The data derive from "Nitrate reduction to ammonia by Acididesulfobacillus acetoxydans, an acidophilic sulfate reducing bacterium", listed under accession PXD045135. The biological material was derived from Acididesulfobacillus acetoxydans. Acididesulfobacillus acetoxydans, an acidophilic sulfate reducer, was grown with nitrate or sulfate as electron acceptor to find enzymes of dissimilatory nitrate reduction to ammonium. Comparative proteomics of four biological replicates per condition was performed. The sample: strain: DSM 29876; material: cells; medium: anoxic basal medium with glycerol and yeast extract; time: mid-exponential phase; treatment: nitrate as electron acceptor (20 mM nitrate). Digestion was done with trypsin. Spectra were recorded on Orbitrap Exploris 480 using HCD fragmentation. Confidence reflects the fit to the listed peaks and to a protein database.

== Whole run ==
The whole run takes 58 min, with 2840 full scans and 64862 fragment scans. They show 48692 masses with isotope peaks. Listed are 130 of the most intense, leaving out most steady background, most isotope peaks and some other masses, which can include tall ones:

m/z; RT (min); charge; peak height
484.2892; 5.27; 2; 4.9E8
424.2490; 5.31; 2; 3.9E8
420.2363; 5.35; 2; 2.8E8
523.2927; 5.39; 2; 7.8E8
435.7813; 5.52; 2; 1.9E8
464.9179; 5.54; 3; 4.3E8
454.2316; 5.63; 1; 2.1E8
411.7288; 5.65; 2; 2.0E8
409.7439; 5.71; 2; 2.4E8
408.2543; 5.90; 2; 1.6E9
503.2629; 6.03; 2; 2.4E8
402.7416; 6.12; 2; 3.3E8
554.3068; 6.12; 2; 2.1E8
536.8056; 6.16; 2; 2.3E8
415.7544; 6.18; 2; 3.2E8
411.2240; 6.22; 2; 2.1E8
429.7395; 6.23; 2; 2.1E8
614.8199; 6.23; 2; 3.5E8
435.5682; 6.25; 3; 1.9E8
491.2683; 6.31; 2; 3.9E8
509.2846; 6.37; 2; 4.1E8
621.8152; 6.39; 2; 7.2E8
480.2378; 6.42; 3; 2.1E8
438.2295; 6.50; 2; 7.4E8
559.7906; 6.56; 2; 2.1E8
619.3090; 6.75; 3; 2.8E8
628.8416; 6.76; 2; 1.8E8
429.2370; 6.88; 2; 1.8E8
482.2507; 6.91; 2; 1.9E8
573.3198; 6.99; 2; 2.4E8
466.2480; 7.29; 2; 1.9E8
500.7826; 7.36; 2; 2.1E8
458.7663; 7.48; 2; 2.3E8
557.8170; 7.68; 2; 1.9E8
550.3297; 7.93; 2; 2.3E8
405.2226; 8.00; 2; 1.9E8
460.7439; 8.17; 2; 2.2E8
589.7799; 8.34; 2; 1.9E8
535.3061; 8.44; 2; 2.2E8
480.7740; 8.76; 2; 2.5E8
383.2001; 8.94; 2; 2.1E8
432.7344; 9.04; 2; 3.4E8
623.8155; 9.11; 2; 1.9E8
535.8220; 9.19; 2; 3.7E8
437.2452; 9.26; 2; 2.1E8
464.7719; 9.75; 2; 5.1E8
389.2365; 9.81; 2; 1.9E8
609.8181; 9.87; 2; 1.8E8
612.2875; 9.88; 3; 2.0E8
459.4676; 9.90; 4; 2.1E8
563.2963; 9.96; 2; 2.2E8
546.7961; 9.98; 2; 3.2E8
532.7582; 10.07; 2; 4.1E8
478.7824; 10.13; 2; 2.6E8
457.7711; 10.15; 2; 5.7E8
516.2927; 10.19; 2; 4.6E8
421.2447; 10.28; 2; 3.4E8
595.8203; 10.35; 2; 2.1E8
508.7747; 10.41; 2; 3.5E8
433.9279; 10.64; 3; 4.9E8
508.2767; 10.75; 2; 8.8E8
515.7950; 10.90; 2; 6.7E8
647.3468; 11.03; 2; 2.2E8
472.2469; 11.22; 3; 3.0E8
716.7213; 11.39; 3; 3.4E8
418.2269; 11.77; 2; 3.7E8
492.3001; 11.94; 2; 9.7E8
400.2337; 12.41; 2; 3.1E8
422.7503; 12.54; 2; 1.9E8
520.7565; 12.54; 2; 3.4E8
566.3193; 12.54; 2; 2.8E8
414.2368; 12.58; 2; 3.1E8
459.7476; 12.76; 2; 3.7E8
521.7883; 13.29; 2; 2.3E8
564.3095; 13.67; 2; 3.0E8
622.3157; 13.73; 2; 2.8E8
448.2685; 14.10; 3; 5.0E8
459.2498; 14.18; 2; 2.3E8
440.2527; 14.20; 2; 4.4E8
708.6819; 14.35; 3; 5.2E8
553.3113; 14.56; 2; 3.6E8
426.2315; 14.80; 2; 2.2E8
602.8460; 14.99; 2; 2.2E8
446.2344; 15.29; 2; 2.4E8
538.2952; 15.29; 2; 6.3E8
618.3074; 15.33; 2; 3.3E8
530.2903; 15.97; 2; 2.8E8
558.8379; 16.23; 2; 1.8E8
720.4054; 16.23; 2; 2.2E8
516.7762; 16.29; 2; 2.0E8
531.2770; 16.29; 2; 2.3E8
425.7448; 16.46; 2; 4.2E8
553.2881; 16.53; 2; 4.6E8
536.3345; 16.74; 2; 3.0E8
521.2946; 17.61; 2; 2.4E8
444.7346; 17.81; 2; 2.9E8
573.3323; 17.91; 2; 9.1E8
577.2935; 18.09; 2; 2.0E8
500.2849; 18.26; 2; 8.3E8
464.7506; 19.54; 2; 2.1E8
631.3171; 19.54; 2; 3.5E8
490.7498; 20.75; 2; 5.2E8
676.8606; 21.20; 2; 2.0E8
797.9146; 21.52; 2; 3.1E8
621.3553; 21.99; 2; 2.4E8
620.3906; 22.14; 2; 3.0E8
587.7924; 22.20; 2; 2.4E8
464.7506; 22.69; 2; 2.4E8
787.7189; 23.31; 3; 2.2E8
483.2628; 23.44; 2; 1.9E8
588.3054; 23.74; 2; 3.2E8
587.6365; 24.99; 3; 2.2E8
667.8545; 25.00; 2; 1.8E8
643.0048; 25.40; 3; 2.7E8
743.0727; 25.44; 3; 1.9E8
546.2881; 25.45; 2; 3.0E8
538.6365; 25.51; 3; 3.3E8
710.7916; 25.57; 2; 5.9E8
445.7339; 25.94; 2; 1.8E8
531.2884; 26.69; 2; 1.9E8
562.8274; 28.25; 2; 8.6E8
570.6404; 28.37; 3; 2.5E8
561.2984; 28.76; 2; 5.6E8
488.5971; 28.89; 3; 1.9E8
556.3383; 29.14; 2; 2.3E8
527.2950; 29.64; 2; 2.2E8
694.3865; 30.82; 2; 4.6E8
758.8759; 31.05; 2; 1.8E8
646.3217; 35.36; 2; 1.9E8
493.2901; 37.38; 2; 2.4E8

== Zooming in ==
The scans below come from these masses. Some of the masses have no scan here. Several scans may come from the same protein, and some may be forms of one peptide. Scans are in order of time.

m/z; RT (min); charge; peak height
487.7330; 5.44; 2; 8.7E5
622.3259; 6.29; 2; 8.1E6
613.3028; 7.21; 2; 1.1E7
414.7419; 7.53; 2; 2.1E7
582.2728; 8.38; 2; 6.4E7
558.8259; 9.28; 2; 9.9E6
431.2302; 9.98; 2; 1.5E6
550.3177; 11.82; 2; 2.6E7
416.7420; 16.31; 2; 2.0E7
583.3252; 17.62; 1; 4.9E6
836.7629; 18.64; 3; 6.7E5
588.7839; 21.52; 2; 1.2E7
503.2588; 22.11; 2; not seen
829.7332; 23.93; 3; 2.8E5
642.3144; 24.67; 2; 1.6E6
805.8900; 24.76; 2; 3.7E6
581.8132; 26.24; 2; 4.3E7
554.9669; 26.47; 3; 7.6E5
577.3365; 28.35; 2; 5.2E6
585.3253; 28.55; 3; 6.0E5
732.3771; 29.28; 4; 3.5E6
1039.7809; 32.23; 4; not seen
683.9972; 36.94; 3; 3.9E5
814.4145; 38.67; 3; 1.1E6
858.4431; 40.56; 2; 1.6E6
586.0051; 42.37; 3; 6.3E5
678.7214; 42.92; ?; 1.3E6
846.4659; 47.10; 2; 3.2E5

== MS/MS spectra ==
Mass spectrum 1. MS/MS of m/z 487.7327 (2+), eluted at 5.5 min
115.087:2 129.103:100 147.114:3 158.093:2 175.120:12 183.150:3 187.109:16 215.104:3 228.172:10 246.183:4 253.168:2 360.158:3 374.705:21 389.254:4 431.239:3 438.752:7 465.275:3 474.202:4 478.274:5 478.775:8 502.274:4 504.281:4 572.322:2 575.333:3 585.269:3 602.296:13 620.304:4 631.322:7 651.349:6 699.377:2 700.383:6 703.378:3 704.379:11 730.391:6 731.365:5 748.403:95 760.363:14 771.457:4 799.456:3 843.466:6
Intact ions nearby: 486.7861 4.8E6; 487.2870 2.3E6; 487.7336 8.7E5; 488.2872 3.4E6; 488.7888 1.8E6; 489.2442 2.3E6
Annotated peaks: {"175.120": "y1 +R", "431.239": "y3 +QQ", "502.274": "y4 +A", "631.322": "y5 +E", "760.363": "y6 +E", "215.104": "b2 +DV", "158.093": "y1-NH3", "187.109": "a2"}
Possible peptides:
- DVEEAQQR | fairly high
From: Flagellar motor switch protein FliG (DEACI_0269, A0A8S0Y0A7)

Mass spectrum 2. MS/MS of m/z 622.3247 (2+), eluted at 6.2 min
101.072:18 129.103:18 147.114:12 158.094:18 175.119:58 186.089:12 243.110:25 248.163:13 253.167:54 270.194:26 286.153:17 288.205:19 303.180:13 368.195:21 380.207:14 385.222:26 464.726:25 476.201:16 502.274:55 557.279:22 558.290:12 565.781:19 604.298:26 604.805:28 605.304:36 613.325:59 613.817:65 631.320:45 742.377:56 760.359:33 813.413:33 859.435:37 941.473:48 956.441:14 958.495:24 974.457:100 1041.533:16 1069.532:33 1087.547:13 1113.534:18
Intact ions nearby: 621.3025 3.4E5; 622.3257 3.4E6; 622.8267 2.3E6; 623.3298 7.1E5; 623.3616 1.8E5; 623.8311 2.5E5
Compared with scan 1, the neutral mass is about 269.18 Da heavier. Recurring here: that scan's y1, y4, y5 and y6.
Annotated peaks: {"175.119": "y1 +R", "303.180": "y2 +Q", "502.274": "y4 +AQ", "631.320": "y5 +E", "760.359": "y6 +E", "859.435": "y7 +V", "974.457": "y8 +D", "565.781": "y9^2+ +R", "270.194": "b2 +LR", "385.222": "b3 +D", "613.325": "b5 +VE", "742.377": "b6 +E", "813.413": "b7 +A", "941.473": "b8 +Q", "1069.532": "b9 +Q", "158.094": "y1-NH3", "286.153": "y2-NH3", "956.441": "y8-H2O", "1113.534": "y9-NH3", "557.279": "y9-NH3^2+", "253.167": "b2-NH3", "368.195": "b3-NH3", "1041.533": "a9", "613.817": "p-NH3^2+", "101.072": "Q immonium"}
Possible peptides:
- LRDVEEAQQR | high
From: Flagellar motor switch protein FliG (DEACI_0269, A0A8S0Y0A7)

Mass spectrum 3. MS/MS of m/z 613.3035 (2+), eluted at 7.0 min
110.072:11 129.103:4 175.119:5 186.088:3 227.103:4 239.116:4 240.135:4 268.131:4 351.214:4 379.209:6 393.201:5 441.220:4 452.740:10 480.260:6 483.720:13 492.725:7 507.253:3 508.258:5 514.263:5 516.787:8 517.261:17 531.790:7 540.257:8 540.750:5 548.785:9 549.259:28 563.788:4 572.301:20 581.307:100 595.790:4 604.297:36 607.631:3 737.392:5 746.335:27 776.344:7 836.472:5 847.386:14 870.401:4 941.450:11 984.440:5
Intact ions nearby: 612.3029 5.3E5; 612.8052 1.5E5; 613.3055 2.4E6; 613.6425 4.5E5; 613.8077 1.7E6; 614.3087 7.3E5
Annotated peaks: {"175.119": "y1 +R", "746.335": "y6", "847.386": "y7 +T", "984.440": "y8 +H", "492.725": "y8^2+", "549.259": "y9^2+ +I", "379.209": "b4", "480.260": "b5 +T", "483.720": "y8-H2O^2+", "540.257": "y9-H2O^2+", "540.750": "y9-NH3^2+", "351.214": "a4", "604.297": "p-H2O^2+", "110.072": "H immonium"}
Possible peptides:
- AGIHTPEESER | fairly high
From: DUF2089 domain-containing protein (DEACI_0704, A0A8S0Y1X3)

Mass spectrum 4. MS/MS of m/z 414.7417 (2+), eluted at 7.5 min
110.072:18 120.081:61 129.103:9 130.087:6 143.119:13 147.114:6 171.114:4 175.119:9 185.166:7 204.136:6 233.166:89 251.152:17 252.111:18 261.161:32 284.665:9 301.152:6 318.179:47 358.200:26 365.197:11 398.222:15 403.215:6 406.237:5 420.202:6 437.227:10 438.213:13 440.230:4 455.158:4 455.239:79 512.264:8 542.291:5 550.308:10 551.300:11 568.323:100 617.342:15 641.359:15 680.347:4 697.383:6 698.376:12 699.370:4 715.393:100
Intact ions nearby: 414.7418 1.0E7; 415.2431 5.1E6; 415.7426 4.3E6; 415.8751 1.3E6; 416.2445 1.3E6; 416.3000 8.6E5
Annotated peaks: {"147.114": "y1 +K", "204.136": "y2 +G", "318.179": "y3 +N", "455.239": "y4 +H", "568.323": "y5 +I", "284.665": "y5^2+", "715.393": "y6 +F", "358.200": "y6^2+", "261.161": "b2 +IF", "129.103": "y1-H2O", "130.087": "y1-NH3", "301.152": "y3-NH3", "437.227": "y4-H2O", "438.213": "y4-NH3", "551.300": "y5-NH3", "233.166": "a2", "251.152": "internal IH", "252.111": "internal HN", "365.197": "internal IHN", "398.222": "internal FIH", "512.264": "internal FIHN", "110.072": "H immonium", "120.081": "F immonium"}
Possible peptides:
- IFIHNGK | high
From: Amidohydrolase (DEACI_0623, A0A8S0WMQ7)

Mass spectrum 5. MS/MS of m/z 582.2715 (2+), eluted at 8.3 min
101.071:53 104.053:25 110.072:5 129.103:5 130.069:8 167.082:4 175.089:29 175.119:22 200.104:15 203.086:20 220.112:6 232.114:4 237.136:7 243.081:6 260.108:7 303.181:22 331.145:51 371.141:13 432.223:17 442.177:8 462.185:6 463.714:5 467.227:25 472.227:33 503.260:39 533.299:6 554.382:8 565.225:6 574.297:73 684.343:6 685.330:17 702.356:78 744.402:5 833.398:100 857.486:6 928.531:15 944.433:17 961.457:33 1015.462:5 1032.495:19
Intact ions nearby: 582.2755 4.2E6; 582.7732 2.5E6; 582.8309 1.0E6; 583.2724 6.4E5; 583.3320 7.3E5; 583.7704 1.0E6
Annotated peaks: {"175.119": "y1 +R", "303.181": "y2 +Q", "432.223": "y3 +E", "503.260": "y4 +A", "574.297": "y5 +A", "702.356": "y6 +Q", "833.398": "y7 +M", "961.457": "y8 +Q", "1032.495": "y9 +A", "203.086": "b2 +MA", "331.145": "b3 +Q", "462.185": "b4 +M", "684.343": "y6-H2O", "685.330": "y6-NH3", "944.433": "y8-NH3", "472.227": "y8-H2O^2+", "1015.462": "y9-NH3", "175.089": "a2", "200.104": "internal AQ", "232.114": "internal QM-CO", "260.108": "internal QM", "101.071": "Q immonium", "104.053": "M immonium"}
Possible peptides:
- MAQMQAAEQR | high
From: Ketoisovalerate oxidoreductase subunit VorB (DEACI_0621, A0A8S0Y1U5)

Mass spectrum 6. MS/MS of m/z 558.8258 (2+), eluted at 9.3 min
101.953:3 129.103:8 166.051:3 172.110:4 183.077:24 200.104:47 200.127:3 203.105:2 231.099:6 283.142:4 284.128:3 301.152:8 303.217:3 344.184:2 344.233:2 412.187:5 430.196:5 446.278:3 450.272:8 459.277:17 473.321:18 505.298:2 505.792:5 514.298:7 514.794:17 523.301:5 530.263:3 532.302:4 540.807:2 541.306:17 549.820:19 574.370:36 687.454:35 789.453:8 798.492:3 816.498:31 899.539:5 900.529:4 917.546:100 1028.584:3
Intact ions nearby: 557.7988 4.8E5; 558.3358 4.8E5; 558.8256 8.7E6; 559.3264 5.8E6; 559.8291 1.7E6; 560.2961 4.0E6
Annotated peaks: {"303.217": "y2 +RK", "473.321": "y4 +GL", "574.370": "y5 +T", "687.454": "y6 +L", "344.233": "y6^2+", "816.498": "y7 +E", "917.546": "y8 +T", "459.277": "y8^2+", "523.301": "y9^2+ +Q", "200.104": "b2 +AQ", "301.152": "b3 +T", "430.196": "b4 +E", "129.103": "y1-H2O", "798.492": "y7-H2O", "899.539": "y8-H2O", "450.272": "y8-H2O^2+", "1028.584": "y9-NH3", "514.298": "y9-H2O^2+", "514.794": "y9-NH3^2+", "183.077": "b2-NH3", "283.142": "b3-H2O", "284.128": "b3-NH3", "412.187": "b4-H2O", "172.110": "a2", "549.820": "p-H2O^2+", "203.105": "internal TE-CO", "231.099": "internal TE", "344.184": "internal TEL"}
Possible peptides:
- AQTELTGLRK | high
From: Flagellar motor switch protein FliG (DEACI_0269, A0A8S0Y0A7)

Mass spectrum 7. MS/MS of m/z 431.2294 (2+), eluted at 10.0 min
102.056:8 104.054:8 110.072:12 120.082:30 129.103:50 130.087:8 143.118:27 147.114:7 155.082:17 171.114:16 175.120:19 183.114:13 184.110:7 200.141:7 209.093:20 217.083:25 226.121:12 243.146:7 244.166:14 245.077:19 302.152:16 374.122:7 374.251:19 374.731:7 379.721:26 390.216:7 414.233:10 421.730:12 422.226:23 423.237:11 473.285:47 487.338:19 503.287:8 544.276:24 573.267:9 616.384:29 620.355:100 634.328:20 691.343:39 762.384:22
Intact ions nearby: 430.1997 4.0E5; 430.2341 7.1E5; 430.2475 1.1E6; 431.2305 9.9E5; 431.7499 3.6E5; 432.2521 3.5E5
Annotated peaks: {"147.114": "y1 +K", "244.166": "y2 +P", "544.276": "y5 +GEN", "691.343": "y6 +F", "762.384": "y7 +A", "171.114": "b2 +VA", "129.103": "y1-H2O", "130.087": "y1-NH3", "143.118": "a2", "422.226": "p-H2O^2+", "102.056": "E immonium", "120.082": "F immonium"}
Possible peptides:
- VAFGENPK | high
From: Amidohydrolase (DEACI_0623, A0A8S0WMQ7)

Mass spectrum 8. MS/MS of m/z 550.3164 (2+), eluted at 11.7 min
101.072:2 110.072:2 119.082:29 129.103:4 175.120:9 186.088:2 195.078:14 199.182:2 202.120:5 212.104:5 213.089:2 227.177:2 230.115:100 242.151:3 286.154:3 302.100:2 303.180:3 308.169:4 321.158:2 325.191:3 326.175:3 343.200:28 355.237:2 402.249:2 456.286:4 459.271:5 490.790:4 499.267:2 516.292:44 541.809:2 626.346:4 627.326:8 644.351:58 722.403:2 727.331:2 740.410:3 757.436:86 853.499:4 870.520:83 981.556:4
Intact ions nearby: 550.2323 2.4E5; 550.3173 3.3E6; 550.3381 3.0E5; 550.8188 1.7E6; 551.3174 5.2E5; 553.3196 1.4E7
Annotated peaks: {"175.120": "y1 +R", "303.180": "y2 +Q", "402.249": "y3 +V", "459.271": "y4 +G", "516.292": "y5 +G", "644.351": "y6 +Q", "757.436": "y7 +L", "870.520": "y8 +I", "230.115": "b2 +TQ", "343.200": "b3 +I", "456.286": "b4 +L", "286.154": "y2-NH3", "499.267": "y5-NH3", "627.326": "y6-NH3", "740.410": "y7-NH3", "853.499": "y8-NH3", "981.556": "y9-NH3", "212.104": "b2-H2O", "213.089": "b2-NH3", "325.191": "b3-H2O", "326.175": "b3-NH3", "202.120": "a2", "541.809": "p-NH3^2+", "186.088": "internal QG", "199.182": "internal IL-CO", "227.177": "internal IL", "242.151": "internal QI", "355.237": "internal QIL", "101.072": "Q immonium"}
Possible peptides:
- TQILQGGVQR | high
From: Ketoisovalerate oxidoreductase subunit VorB (DEACI_0621, A0A8S0Y1U5)

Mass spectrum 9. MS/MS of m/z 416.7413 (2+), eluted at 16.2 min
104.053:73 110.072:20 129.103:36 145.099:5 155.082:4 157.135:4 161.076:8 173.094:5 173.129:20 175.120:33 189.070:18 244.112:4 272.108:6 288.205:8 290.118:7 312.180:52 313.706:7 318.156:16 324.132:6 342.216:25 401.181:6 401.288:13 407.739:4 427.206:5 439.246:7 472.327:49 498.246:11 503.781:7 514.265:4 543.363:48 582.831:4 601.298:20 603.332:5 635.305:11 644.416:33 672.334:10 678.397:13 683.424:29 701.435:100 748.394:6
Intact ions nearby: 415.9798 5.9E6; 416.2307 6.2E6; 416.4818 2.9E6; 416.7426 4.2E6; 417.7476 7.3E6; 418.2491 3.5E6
Annotated peaks: {"175.120": "y1 +R", "288.205": "y2 +L", "401.288": "y3 +L", "472.327": "y4 +A", "543.363": "y5 +A", "644.416": "y6 +T", "701.435": "y7 +G", "189.070": "b2 +MG", "290.118": "b3 +T", "313.706": "y6-H2O^2+", "683.424": "y7-H2O", "342.216": "y7-H2O^2+", "272.108": "b3-H2O", "161.076": "a2", "407.739": "p-H2O^2+", "145.099": "internal TA-CO", "155.082": "internal TA-H2O", "173.094": "internal TA", "104.053": "M immonium"}
Possible peptides:
- MGTAALLR | high
From: Amidohydrolase (DEACI_0623, A0A8S0WMQ7)
Apparently also in the isolation window: SLREDALKLHADHR, 4+, precursor 415.98. Ions: y2 312.180, y3 427.206, y4 498.246, b5 601.298, y5 635.305, b6 672.334, y6 748.394

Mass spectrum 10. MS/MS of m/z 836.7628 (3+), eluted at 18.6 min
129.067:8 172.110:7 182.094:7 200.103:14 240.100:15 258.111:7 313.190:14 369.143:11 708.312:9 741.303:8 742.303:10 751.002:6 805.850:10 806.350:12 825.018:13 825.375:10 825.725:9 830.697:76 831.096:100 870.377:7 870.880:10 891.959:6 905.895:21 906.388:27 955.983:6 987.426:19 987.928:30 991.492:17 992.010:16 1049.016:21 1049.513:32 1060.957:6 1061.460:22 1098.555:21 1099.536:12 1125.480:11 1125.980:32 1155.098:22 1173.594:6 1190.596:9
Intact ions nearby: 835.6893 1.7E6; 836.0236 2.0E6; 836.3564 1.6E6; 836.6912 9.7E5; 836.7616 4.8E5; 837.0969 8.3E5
Annotated peaks: {"955.983": "y16^2+", "1049.016": "y18^2+ +DA", "1098.555": "y19^2+ +V", "1155.098": "y20^2+ +L", "1190.596": "y21^2+ +A", "200.103": "b2 +QA", "313.190": "b3 +L", "991.492": "b9", "182.094": "b2-H2O", "172.110": "a2", "831.096": "p-NH3^3+", "1049.513": "y18^2+ iso1"}
Possible peptides:
- QALVDAETYREKLEQGKSDAEK | fairly high
From: Amidohydrolase (DEACI_0623, A0A8S0WMQ7)

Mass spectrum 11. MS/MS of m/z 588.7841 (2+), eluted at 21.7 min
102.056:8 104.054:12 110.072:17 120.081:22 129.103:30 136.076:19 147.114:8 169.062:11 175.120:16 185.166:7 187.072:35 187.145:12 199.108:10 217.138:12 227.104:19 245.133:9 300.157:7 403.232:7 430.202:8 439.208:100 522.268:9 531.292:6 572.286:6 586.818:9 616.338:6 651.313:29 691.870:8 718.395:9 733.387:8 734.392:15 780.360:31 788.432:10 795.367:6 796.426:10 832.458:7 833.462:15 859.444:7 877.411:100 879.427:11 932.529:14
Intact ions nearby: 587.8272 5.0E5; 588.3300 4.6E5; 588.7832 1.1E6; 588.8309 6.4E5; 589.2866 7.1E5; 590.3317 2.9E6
Annotated peaks: {"175.120": "y1 +R", "522.268": "y4 +EAF", "651.313": "y5 +E", "780.360": "y6 +E", "877.411": "y7 +P", "439.208": "y7^2+", "187.072": "b2 +EG", "300.157": "b3 +L", "430.202": "y7-H2O^2+", "169.062": "b2-H2O", "102.056": "a1", "199.108": "internal PE-CO", "227.104": "internal PE", "120.081": "F immonium"}
Possible peptides:
- EGLPEEEAFR | high
From: Amidohydrolase (DEACI_0623, A0A8S0WMQ7)

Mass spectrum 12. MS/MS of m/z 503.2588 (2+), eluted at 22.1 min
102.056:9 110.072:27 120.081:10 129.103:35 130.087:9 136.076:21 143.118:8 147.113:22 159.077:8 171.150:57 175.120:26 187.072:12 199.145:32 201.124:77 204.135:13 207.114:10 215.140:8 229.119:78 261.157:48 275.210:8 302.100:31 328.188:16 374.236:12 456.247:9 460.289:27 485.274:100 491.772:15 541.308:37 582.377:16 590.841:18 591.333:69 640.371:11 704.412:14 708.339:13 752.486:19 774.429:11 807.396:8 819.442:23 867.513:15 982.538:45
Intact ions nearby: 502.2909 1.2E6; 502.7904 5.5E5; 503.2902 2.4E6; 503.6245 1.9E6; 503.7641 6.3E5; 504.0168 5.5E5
Annotated peaks: {"175.120": "y1 +R", "460.289": "y4 +TAI", "591.333": "y5 +M", "704.412": "y6 +I", "819.442": "y7 +D", "187.072": "b2 +AD", "302.100": "b3 +D", "159.077": "a2"}
Possible peptides:
- ADDIMTAIR | high
From: Amidohydrolase (DEACI_0623, A0A8S0WMQ7)
Apparently also in the isolation window: VEVVVDDGIAHVKK, 3+, precursor 503.29. Ions: y1 147.113, b2 229.119, y2 275.210, b3 328.188, y5 582.377, y8 867.513, y9 982.538

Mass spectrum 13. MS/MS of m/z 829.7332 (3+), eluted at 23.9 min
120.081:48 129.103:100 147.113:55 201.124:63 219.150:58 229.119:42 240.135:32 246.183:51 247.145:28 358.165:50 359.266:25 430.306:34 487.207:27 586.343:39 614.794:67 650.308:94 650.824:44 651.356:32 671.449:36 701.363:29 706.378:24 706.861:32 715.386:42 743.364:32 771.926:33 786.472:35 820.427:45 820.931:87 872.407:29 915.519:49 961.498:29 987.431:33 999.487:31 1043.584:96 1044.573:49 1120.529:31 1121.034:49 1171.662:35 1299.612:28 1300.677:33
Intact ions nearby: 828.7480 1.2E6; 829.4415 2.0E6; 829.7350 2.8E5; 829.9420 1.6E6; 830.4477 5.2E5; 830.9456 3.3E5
Annotated peaks: nothing assigned
Possible peptides: no reliable match

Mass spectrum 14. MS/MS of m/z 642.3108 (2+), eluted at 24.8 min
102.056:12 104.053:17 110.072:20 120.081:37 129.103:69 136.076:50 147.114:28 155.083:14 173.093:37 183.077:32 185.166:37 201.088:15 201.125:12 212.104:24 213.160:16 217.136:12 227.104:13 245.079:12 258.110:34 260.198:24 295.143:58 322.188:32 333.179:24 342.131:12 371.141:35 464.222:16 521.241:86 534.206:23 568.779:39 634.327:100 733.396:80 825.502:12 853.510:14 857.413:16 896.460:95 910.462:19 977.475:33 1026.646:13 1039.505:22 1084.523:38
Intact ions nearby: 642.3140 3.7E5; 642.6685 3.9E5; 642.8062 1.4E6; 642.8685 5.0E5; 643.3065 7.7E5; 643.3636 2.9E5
Annotated peaks: {"147.114": "y1 +K", "260.198": "y2 +L", "910.462": "y8", "1039.505": "y9 +E", "568.779": "y10^2+ +P", "129.103": "y1-H2O", "217.136": "a2", "102.056": "E immonium", "120.081": "F immonium", "136.076": "Y immonium"}
Possible peptides:
- FPEDASVYDLK | fairly high
From: NTP pyrophosphohydrolase MazG, putative catalytic core (DEACI_0694, A0A8S0Y1X0)

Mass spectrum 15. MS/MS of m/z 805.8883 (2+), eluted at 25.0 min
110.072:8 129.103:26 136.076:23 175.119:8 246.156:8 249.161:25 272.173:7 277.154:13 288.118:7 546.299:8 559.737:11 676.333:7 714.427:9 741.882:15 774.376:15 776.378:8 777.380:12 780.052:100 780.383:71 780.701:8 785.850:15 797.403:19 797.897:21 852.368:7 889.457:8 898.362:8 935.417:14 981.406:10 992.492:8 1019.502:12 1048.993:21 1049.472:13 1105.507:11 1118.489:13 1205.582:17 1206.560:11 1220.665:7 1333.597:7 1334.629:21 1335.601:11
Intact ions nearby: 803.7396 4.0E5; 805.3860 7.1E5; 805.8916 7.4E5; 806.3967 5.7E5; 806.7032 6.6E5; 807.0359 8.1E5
Annotated peaks: {"175.119": "y1 +R", "546.299": "y4 +EEI", "776.378": "y6 +TE", "889.457": "y7 +L", "1333.597": "y11", "277.154": "b2 +YL", "249.161": "a2", "136.076": "Y immonium", "777.380": "y6 iso1"}
Possible peptides:
- YLEGEELTEEEIR at M+1 | medium
From: Elongation factor G (fusA, A0A8S0W1Y7), if the peptide is right

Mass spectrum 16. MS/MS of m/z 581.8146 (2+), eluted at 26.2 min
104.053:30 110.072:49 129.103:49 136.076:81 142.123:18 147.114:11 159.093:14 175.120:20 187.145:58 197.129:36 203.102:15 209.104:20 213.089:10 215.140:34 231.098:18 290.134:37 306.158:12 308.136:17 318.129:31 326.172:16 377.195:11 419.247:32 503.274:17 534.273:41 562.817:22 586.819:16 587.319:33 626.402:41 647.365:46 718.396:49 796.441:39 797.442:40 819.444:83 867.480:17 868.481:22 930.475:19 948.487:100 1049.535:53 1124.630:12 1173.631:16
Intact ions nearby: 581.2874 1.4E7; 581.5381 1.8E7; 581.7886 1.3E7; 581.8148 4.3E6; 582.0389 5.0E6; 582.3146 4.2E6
Annotated peaks: {"175.120": "y1 +R", "419.247": "y3 +ML", "534.273": "y4 +D", "718.396": "y6 +AI", "819.444": "y7 +T", "948.487": "y8 +E", "1049.535": "y9 +T", "215.140": "b2 +IT", "930.475": "y8-H2O", "197.129": "b2-H2O", "326.172": "b3-H2O", "187.145": "a2", "203.102": "internal TE-CO", "213.089": "internal TE-H2O", "231.098": "internal TE", "104.053": "M immonium"}
Possible peptides:
- ITETAIDMLR | high
From: Ketoisovalerate oxidoreductase subunit VorB (DEACI_0621, A0A8S0Y1U5)

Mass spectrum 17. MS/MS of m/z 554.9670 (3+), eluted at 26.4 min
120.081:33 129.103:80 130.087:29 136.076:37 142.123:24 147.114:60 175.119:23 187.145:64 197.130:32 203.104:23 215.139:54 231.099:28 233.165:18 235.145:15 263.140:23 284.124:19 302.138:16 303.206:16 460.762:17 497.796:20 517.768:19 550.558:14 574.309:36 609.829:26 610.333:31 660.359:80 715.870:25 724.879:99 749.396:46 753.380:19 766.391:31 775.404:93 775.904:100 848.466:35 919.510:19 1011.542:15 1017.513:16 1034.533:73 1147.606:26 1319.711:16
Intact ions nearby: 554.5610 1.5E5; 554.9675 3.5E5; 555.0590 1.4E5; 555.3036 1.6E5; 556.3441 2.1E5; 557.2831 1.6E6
Compared with scan 16, the neutral mass is about 500.26 Da heavier. The peaks in common include that scan's b2. Shifted by that mass: scan 16's y3 to 919.510 (y8 here), y4 to 1034.533 (y9 here), y7 to 1319.711 (y12 here).
Annotated peaks: {"147.114": "y1 +K", "303.206": "y3 +GV", "919.510": "y8", "1034.533": "y9 +D", "517.768": "y9^2+", "1147.606": "y10 +I", "574.309": "y10^2+", "609.829": "y11^2+ +A", "1319.711": "y12 +T", "660.359": "y12^2+", "724.879": "y13^2+ +E", "775.404": "y14^2+ +T", "215.139": "b2 +IT", "129.103": "y1-H2O", "130.087": "y1-NH3", "1017.513": "y9-NH3", "715.870": "y13-H2O^2+", "766.391": "y14-H2O^2+", "197.130": "b2-H2O", "187.145": "a2", "203.104": "internal TE-CO", "231.099": "internal TE", "284.124": "internal ETA-H2O", "302.138": "internal ETA", "610.333": "y11^2+ iso1", "775.904": "y14^2+ iso1"}
Possible peptides:
- ITETAIDMLRSEGVK | high
From: Ketoisovalerate oxidoreductase subunit VorB (DEACI_0621, A0A8S0Y1U5)

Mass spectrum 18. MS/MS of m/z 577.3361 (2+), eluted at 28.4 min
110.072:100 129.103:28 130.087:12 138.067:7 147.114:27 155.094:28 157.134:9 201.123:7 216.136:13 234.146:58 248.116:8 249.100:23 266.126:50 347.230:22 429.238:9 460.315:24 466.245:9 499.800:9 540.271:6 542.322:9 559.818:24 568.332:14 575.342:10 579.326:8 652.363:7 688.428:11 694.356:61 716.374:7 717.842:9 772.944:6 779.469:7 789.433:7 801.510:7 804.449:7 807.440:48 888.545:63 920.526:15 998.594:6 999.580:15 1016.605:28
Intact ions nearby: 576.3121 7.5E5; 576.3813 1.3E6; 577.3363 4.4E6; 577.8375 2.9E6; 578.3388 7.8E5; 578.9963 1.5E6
Annotated peaks: {"147.114": "y1 +K", "234.146": "y2 +S", "347.230": "y3 +L", "460.315": "y4 +I", "575.342": "y5 +D", "688.428": "y6 +L", "801.510": "y7 +I", "888.545": "y8 +S", "1016.605": "y9 +Q", "266.126": "b2 +HQ", "466.245": "b4 +SI", "579.326": "b5 +L", "694.356": "b6 +D", "807.440": "b7 +I", "920.526": "b8 +L", "129.103": "y1-H2O", "130.087": "y1-NH3", "216.136": "y2-H2O", "998.594": "y9-H2O", "999.580": "y9-NH3", "499.800": "y9-H2O^2+", "248.116": "b2-H2O", "249.100": "b2-NH3", "789.433": "b7-H2O", "568.332": "p-H2O^2+", "201.123": "internal SI", "429.238": "internal SILD", "110.072": "H immonium"}
Possible peptides:
- HQSILDILSK | high
From: NTP pyrophosphohydrolase MazG, putative catalytic core (DEACI_0694, A0A8S0Y1X0)

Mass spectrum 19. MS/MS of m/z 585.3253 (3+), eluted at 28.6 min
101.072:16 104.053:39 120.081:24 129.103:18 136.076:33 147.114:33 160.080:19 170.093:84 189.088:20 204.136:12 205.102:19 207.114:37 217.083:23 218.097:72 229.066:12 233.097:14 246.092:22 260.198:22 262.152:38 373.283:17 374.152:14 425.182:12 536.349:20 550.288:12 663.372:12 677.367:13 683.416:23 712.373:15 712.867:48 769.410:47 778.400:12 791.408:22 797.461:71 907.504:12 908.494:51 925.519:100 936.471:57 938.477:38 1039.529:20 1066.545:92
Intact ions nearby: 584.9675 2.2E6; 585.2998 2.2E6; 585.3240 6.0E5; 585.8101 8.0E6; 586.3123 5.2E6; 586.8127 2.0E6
Annotated peaks: nothing assigned
Possible peptides: not identified
A peptide near this m/z would explain some peaks: NMQNFYLLK, 2+, precursor 585.81. Ions: y1 147.114, b2 246.092, y2 260.198, y3 373.283, b3 374.152, y5 683.416, y6 797.461, y7 925.519

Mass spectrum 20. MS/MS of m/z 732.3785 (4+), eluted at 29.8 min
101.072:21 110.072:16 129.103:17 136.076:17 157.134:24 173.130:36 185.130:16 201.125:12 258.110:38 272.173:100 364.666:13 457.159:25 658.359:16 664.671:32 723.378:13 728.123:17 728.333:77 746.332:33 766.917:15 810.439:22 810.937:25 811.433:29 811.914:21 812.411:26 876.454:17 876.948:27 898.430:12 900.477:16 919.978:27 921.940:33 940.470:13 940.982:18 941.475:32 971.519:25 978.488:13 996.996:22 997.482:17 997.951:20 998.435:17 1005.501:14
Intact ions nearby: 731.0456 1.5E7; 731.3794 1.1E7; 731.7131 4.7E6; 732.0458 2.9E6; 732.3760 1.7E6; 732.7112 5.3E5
Annotated peaks: {"746.332": "y6", "921.940": "y17^2+", "978.488": "y18^2+ +L", "658.359": "b6", "900.477": "b8 +IE", "971.519": "b9 +A", "728.333": "y6-H2O", "364.666": "y6-H2O^2+", "1005.501": "y19-NH3^2+", "728.123": "p-NH3^4+", "110.072": "H immonium", "136.076": "Y immonium"}
Possible peptides:
- SRLDSVIEALGYGPDKAGIHTPEESER | low
From: DUF2089 domain-containing protein (DEACI_0704, A0A8S0Y1X3), if the peptide is right

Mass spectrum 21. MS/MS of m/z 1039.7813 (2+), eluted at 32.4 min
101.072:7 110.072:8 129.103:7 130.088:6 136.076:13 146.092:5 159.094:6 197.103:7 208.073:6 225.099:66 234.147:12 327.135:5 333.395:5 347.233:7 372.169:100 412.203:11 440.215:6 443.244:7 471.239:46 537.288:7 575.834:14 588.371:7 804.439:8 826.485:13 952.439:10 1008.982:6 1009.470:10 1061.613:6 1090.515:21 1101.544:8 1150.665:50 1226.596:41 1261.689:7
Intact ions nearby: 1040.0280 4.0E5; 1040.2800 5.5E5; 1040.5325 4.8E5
Annotated peaks: nothing assigned
Possible peptides: no confident match

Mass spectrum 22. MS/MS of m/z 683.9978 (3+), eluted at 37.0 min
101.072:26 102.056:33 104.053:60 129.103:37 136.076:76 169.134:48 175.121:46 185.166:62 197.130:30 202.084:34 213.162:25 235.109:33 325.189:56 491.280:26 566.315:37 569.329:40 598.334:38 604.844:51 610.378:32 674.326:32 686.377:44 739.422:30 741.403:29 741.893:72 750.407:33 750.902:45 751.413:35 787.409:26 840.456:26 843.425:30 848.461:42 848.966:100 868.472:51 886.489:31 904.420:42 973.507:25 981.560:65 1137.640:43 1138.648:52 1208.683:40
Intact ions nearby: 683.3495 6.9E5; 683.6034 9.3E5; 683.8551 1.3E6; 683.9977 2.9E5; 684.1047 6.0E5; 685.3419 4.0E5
Annotated peaks: {"175.121": "y1 +R", "674.326": "y6", "787.409": "y7 +I", "886.489": "y8 +V", "973.507": "y9 +S", "843.425": "y15^2+", "202.084": "b2 +SN", "868.472": "y8-H2O", "101.072": "Q immonium", "102.056": "E immonium", "136.076": "Y immonium"}
Possible peptides:
- SNYFEDLAHSVIAGQQDR | fairly high
From: Dimethylamine corrinoid protein (DEACI_1267, A0A8S0WMJ6)
Apparently also in the isolation window: VIDFGGWEMPVQYAGVIEEHKAVR, 4+, precursor 683.35. Ions: b2 213.162, y6 739.422, y8 981.560, y10 1137.640, y11 1208.683

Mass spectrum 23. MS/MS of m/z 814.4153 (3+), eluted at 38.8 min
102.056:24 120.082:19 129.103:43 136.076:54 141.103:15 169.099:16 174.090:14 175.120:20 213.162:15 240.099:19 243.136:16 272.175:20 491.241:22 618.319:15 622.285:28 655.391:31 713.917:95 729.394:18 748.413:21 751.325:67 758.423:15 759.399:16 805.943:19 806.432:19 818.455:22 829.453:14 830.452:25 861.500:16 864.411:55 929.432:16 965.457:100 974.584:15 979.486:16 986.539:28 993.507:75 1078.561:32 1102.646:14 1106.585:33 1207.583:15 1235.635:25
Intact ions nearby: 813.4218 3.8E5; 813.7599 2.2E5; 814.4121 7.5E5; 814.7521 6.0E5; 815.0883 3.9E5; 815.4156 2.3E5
Annotated peaks: {"175.120": "y1 +R", "491.241": "y4 +ANM", "622.285": "y5 +M", "751.325": "y6 +E", "864.411": "y7 +L", "965.457": "y8 +T", "213.162": "b2 +VI", "993.507": "b9", "1106.585": "b10 +I", "1235.635": "b11 +E", "618.319": "b11^2+", "102.056": "E immonium"}
Possible peptides:
- VIQHLSEGEIEQLTLEMANMR | high
From: Flagellar motor switch protein FliG (DEACI_0269, A0A8S0Y0A7)

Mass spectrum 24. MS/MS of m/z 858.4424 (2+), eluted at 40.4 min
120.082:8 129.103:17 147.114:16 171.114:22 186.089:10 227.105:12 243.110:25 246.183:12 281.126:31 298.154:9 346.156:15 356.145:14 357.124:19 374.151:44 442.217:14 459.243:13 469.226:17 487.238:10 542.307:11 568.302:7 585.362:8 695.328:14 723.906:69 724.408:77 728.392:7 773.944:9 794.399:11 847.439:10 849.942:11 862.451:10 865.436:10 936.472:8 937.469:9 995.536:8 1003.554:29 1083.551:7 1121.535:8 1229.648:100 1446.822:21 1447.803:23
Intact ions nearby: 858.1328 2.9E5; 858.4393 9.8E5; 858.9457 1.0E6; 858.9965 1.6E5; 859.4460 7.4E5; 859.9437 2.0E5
Annotated peaks: {"147.114": "y1 +K", "1003.554": "y9", "1229.648": "y11 +PE", "186.089": "b2 +QG", "243.110": "b3 +G", "374.151": "b4 +M", "487.238": "b5 +I", "129.103": "y1-H2O", "728.392": "y13-H2O^2+", "356.145": "b4-H2O", "357.124": "b4-NH3", "469.226": "b5-H2O", "695.328": "b7-H2O", "346.156": "a4", "459.243": "a5", "171.114": "internal VA", "227.105": "internal PE", "568.302": "internal PEEIV", "120.082": "F immonium"}
Possible peptides:
- QGGMIPEPEEIVAAFK | fairly high
From: Ketoisovalerate oxidoreductase subunit VorB (DEACI_0621, A0A8S0Y1U5)

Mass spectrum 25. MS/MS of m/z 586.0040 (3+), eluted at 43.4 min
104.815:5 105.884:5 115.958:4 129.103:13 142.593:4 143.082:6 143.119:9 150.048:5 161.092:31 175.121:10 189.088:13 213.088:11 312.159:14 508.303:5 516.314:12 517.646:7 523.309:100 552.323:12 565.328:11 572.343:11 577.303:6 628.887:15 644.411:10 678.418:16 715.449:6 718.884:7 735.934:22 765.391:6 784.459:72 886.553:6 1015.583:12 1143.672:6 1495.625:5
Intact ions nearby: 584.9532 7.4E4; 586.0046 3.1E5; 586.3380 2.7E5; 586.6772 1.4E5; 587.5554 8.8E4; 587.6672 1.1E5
Annotated peaks: {"175.121": "y1 +R", "516.314": "y4 +VLE", "644.411": "y5 +K", "886.553": "y7 +IE", "1015.583": "y8 +E", "508.303": "y8^2+", "1143.672": "y9 +K", "572.343": "y9^2+", "628.887": "y10^2+ +L", "678.418": "y11^2+ +V", "735.934": "y12^2+ +D", "784.459": "y13^2+ +P", "523.309": "y13^3+", "552.323": "y14^3+ +S", "189.088": "b2 +TS", "161.092": "a2", "213.088": "internal PD", "312.159": "internal PDV"}
Possible peptides:
- TSPDVLKEIEKVLER | high
From: Flagellar motor switch protein FliG (DEACI_0269, A0A8S0Y0A7)

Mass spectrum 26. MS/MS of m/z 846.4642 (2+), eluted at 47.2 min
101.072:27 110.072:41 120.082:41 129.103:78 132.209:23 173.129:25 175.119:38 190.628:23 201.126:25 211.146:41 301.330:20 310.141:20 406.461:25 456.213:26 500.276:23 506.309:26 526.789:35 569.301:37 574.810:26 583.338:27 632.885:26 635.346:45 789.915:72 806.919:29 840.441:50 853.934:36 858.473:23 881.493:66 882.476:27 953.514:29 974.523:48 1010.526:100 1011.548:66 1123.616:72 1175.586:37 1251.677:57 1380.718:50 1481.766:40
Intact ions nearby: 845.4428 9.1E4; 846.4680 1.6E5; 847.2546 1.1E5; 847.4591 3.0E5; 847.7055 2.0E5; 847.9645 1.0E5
Annotated peaks: {"175.119": "y1 +R", "506.309": "y4 +AFI", "635.346": "y5 +E", "881.493": "y7 +FV", "1010.526": "y8 +E", "1123.616": "y9 +L", "1251.677": "y10 +Q", "1380.718": "y11 +E", "1481.766": "y12 +T", "789.915": "y13^2+ +P", "211.146": "b2 +LP", "569.301": "b5 +TEQ", "456.213": "internal PTEQ", "101.072": "Q immonium", "120.082": "F immonium"}
Possible peptides:
- LPTEQLEFVEAFIR | high
From: DUF2089 domain-containing protein (DEACI_0704, A0A8S0Y1X3)

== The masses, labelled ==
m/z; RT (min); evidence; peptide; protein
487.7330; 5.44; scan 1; DVEEAQQR; Flagellar motor switch protein FliG (A0A8S0Y0A7)
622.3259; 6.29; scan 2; LRDVEEAQQR; Flagellar motor switch protein FliG (A0A8S0Y0A7)
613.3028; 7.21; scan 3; AGIHTPEESER; DUF2089 domain-containing protein (A0A8S0Y1X3)
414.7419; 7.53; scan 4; IFIHNGK; Amidohydrolase (A0A8S0WMQ7)
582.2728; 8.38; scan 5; MAQMQAAEQR; Ketoisovalerate oxidoreductase subunit VorB (A0A8S0Y1U5)
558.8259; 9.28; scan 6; AQTELTGLRK; Flagellar motor switch protein FliG (A0A8S0Y0A7)
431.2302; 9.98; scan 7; VAFGENPK; Amidohydrolase (A0A8S0WMQ7)
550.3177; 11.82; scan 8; TQILQGGVQR; Ketoisovalerate oxidoreductase subunit VorB (A0A8S0Y1U5)
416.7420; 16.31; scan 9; MGTAALLR; Amidohydrolase (A0A8S0WMQ7)
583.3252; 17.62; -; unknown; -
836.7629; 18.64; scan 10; QALVDAETYREKLEQGKSDAEK; Amidohydrolase (A0A8S0WMQ7)
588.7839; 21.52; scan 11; EGLPEEEAFR; Amidohydrolase (A0A8S0WMQ7)
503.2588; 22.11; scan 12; ADDIMTAIR; Amidohydrolase (A0A8S0WMQ7)
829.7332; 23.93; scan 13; unknown; -
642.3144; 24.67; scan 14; FPEDASVYDLK; NTP pyrophosphohydrolase MazG, putative catalytic core (A0A8S0Y1X0)
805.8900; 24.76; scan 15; YLEGEELTEEEIR at M+1 (uncertain); fusA, if the peptide is right
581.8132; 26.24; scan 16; ITETAIDMLR; Ketoisovalerate oxidoreductase subunit VorB (A0A8S0Y1U5)
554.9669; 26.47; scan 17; ITETAIDMLRSEGVK; Ketoisovalerate oxidoreductase subunit VorB (A0A8S0Y1U5)
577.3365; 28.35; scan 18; HQSILDILSK; NTP pyrophosphohydrolase MazG, putative catalytic core (A0A8S0Y1X0)
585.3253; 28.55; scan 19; unknown; -
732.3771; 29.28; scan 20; SRLDSVIEALGYGPDKAGIHTPEESER (uncertain); DUF2089 domain-containing protein (A0A8S0Y1X3), if the peptide is right
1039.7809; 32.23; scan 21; unknown; -
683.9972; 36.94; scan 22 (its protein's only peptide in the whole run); SNYFEDLAHSVIAGQQDR; Dimethylamine corrinoid protein (A0A8S0WMJ6) (rests on one peptide)
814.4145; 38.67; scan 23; VIQHLSEGEIEQLTLEMANMR; Flagellar motor switch protein FliG (A0A8S0Y0A7)
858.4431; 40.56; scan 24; QGGMIPEPEEIVAAFK; Ketoisovalerate oxidoreductase subunit VorB (A0A8S0Y1U5)
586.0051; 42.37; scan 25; TSPDVLKEIEKVLER; Flagellar motor switch protein FliG (A0A8S0Y0A7)
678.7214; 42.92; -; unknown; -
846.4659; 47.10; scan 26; LPTEQLEFVEAFIR; DUF2089 domain-containing protein (A0A8S0Y1X3)

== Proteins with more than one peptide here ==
- Scans 1, 2, 6, 23 and 25: 5 peptides of Flagellar motor switch protein FliG (DEACI_0269, A0A8S0Y0A7). These scans cover residues 2-11, 27-47, 168-182 and 300-309 of its 335 residues.
- Scans 3 and 26: 2 peptides of DUF2089 domain-containing protein (DEACI_0704, A0A8S0Y1X3). These scans cover residues 42-55 and 92-102 of its 128 residues. Scan 20 may belong here too.
- Scans 4, 7, 9, 10, 11 and 12: 6 peptides of Amidohydrolase (DEACI_0623, A0A8S0WMQ7). These scans cover residues 9-15, 155-162, 176-205, 233-241 and 328-337 of its 399 residues.
- Scans 5, 8, 16, 17 and 24: 5 peptides of Ketoisovalerate oxidoreductase subunit VorB (DEACI_0621, A0A8S0Y1U5). These scans cover residues 228-237, 259-273 and 330-355 of its 355 residues.
- Scans 14 and 18: 2 peptides of NTP pyrophosphohydrolase MazG, putative catalytic core (DEACI_0694, A0A8S0Y1X0). These scans cover residues 19-28 and 59-69 of its 130 residues.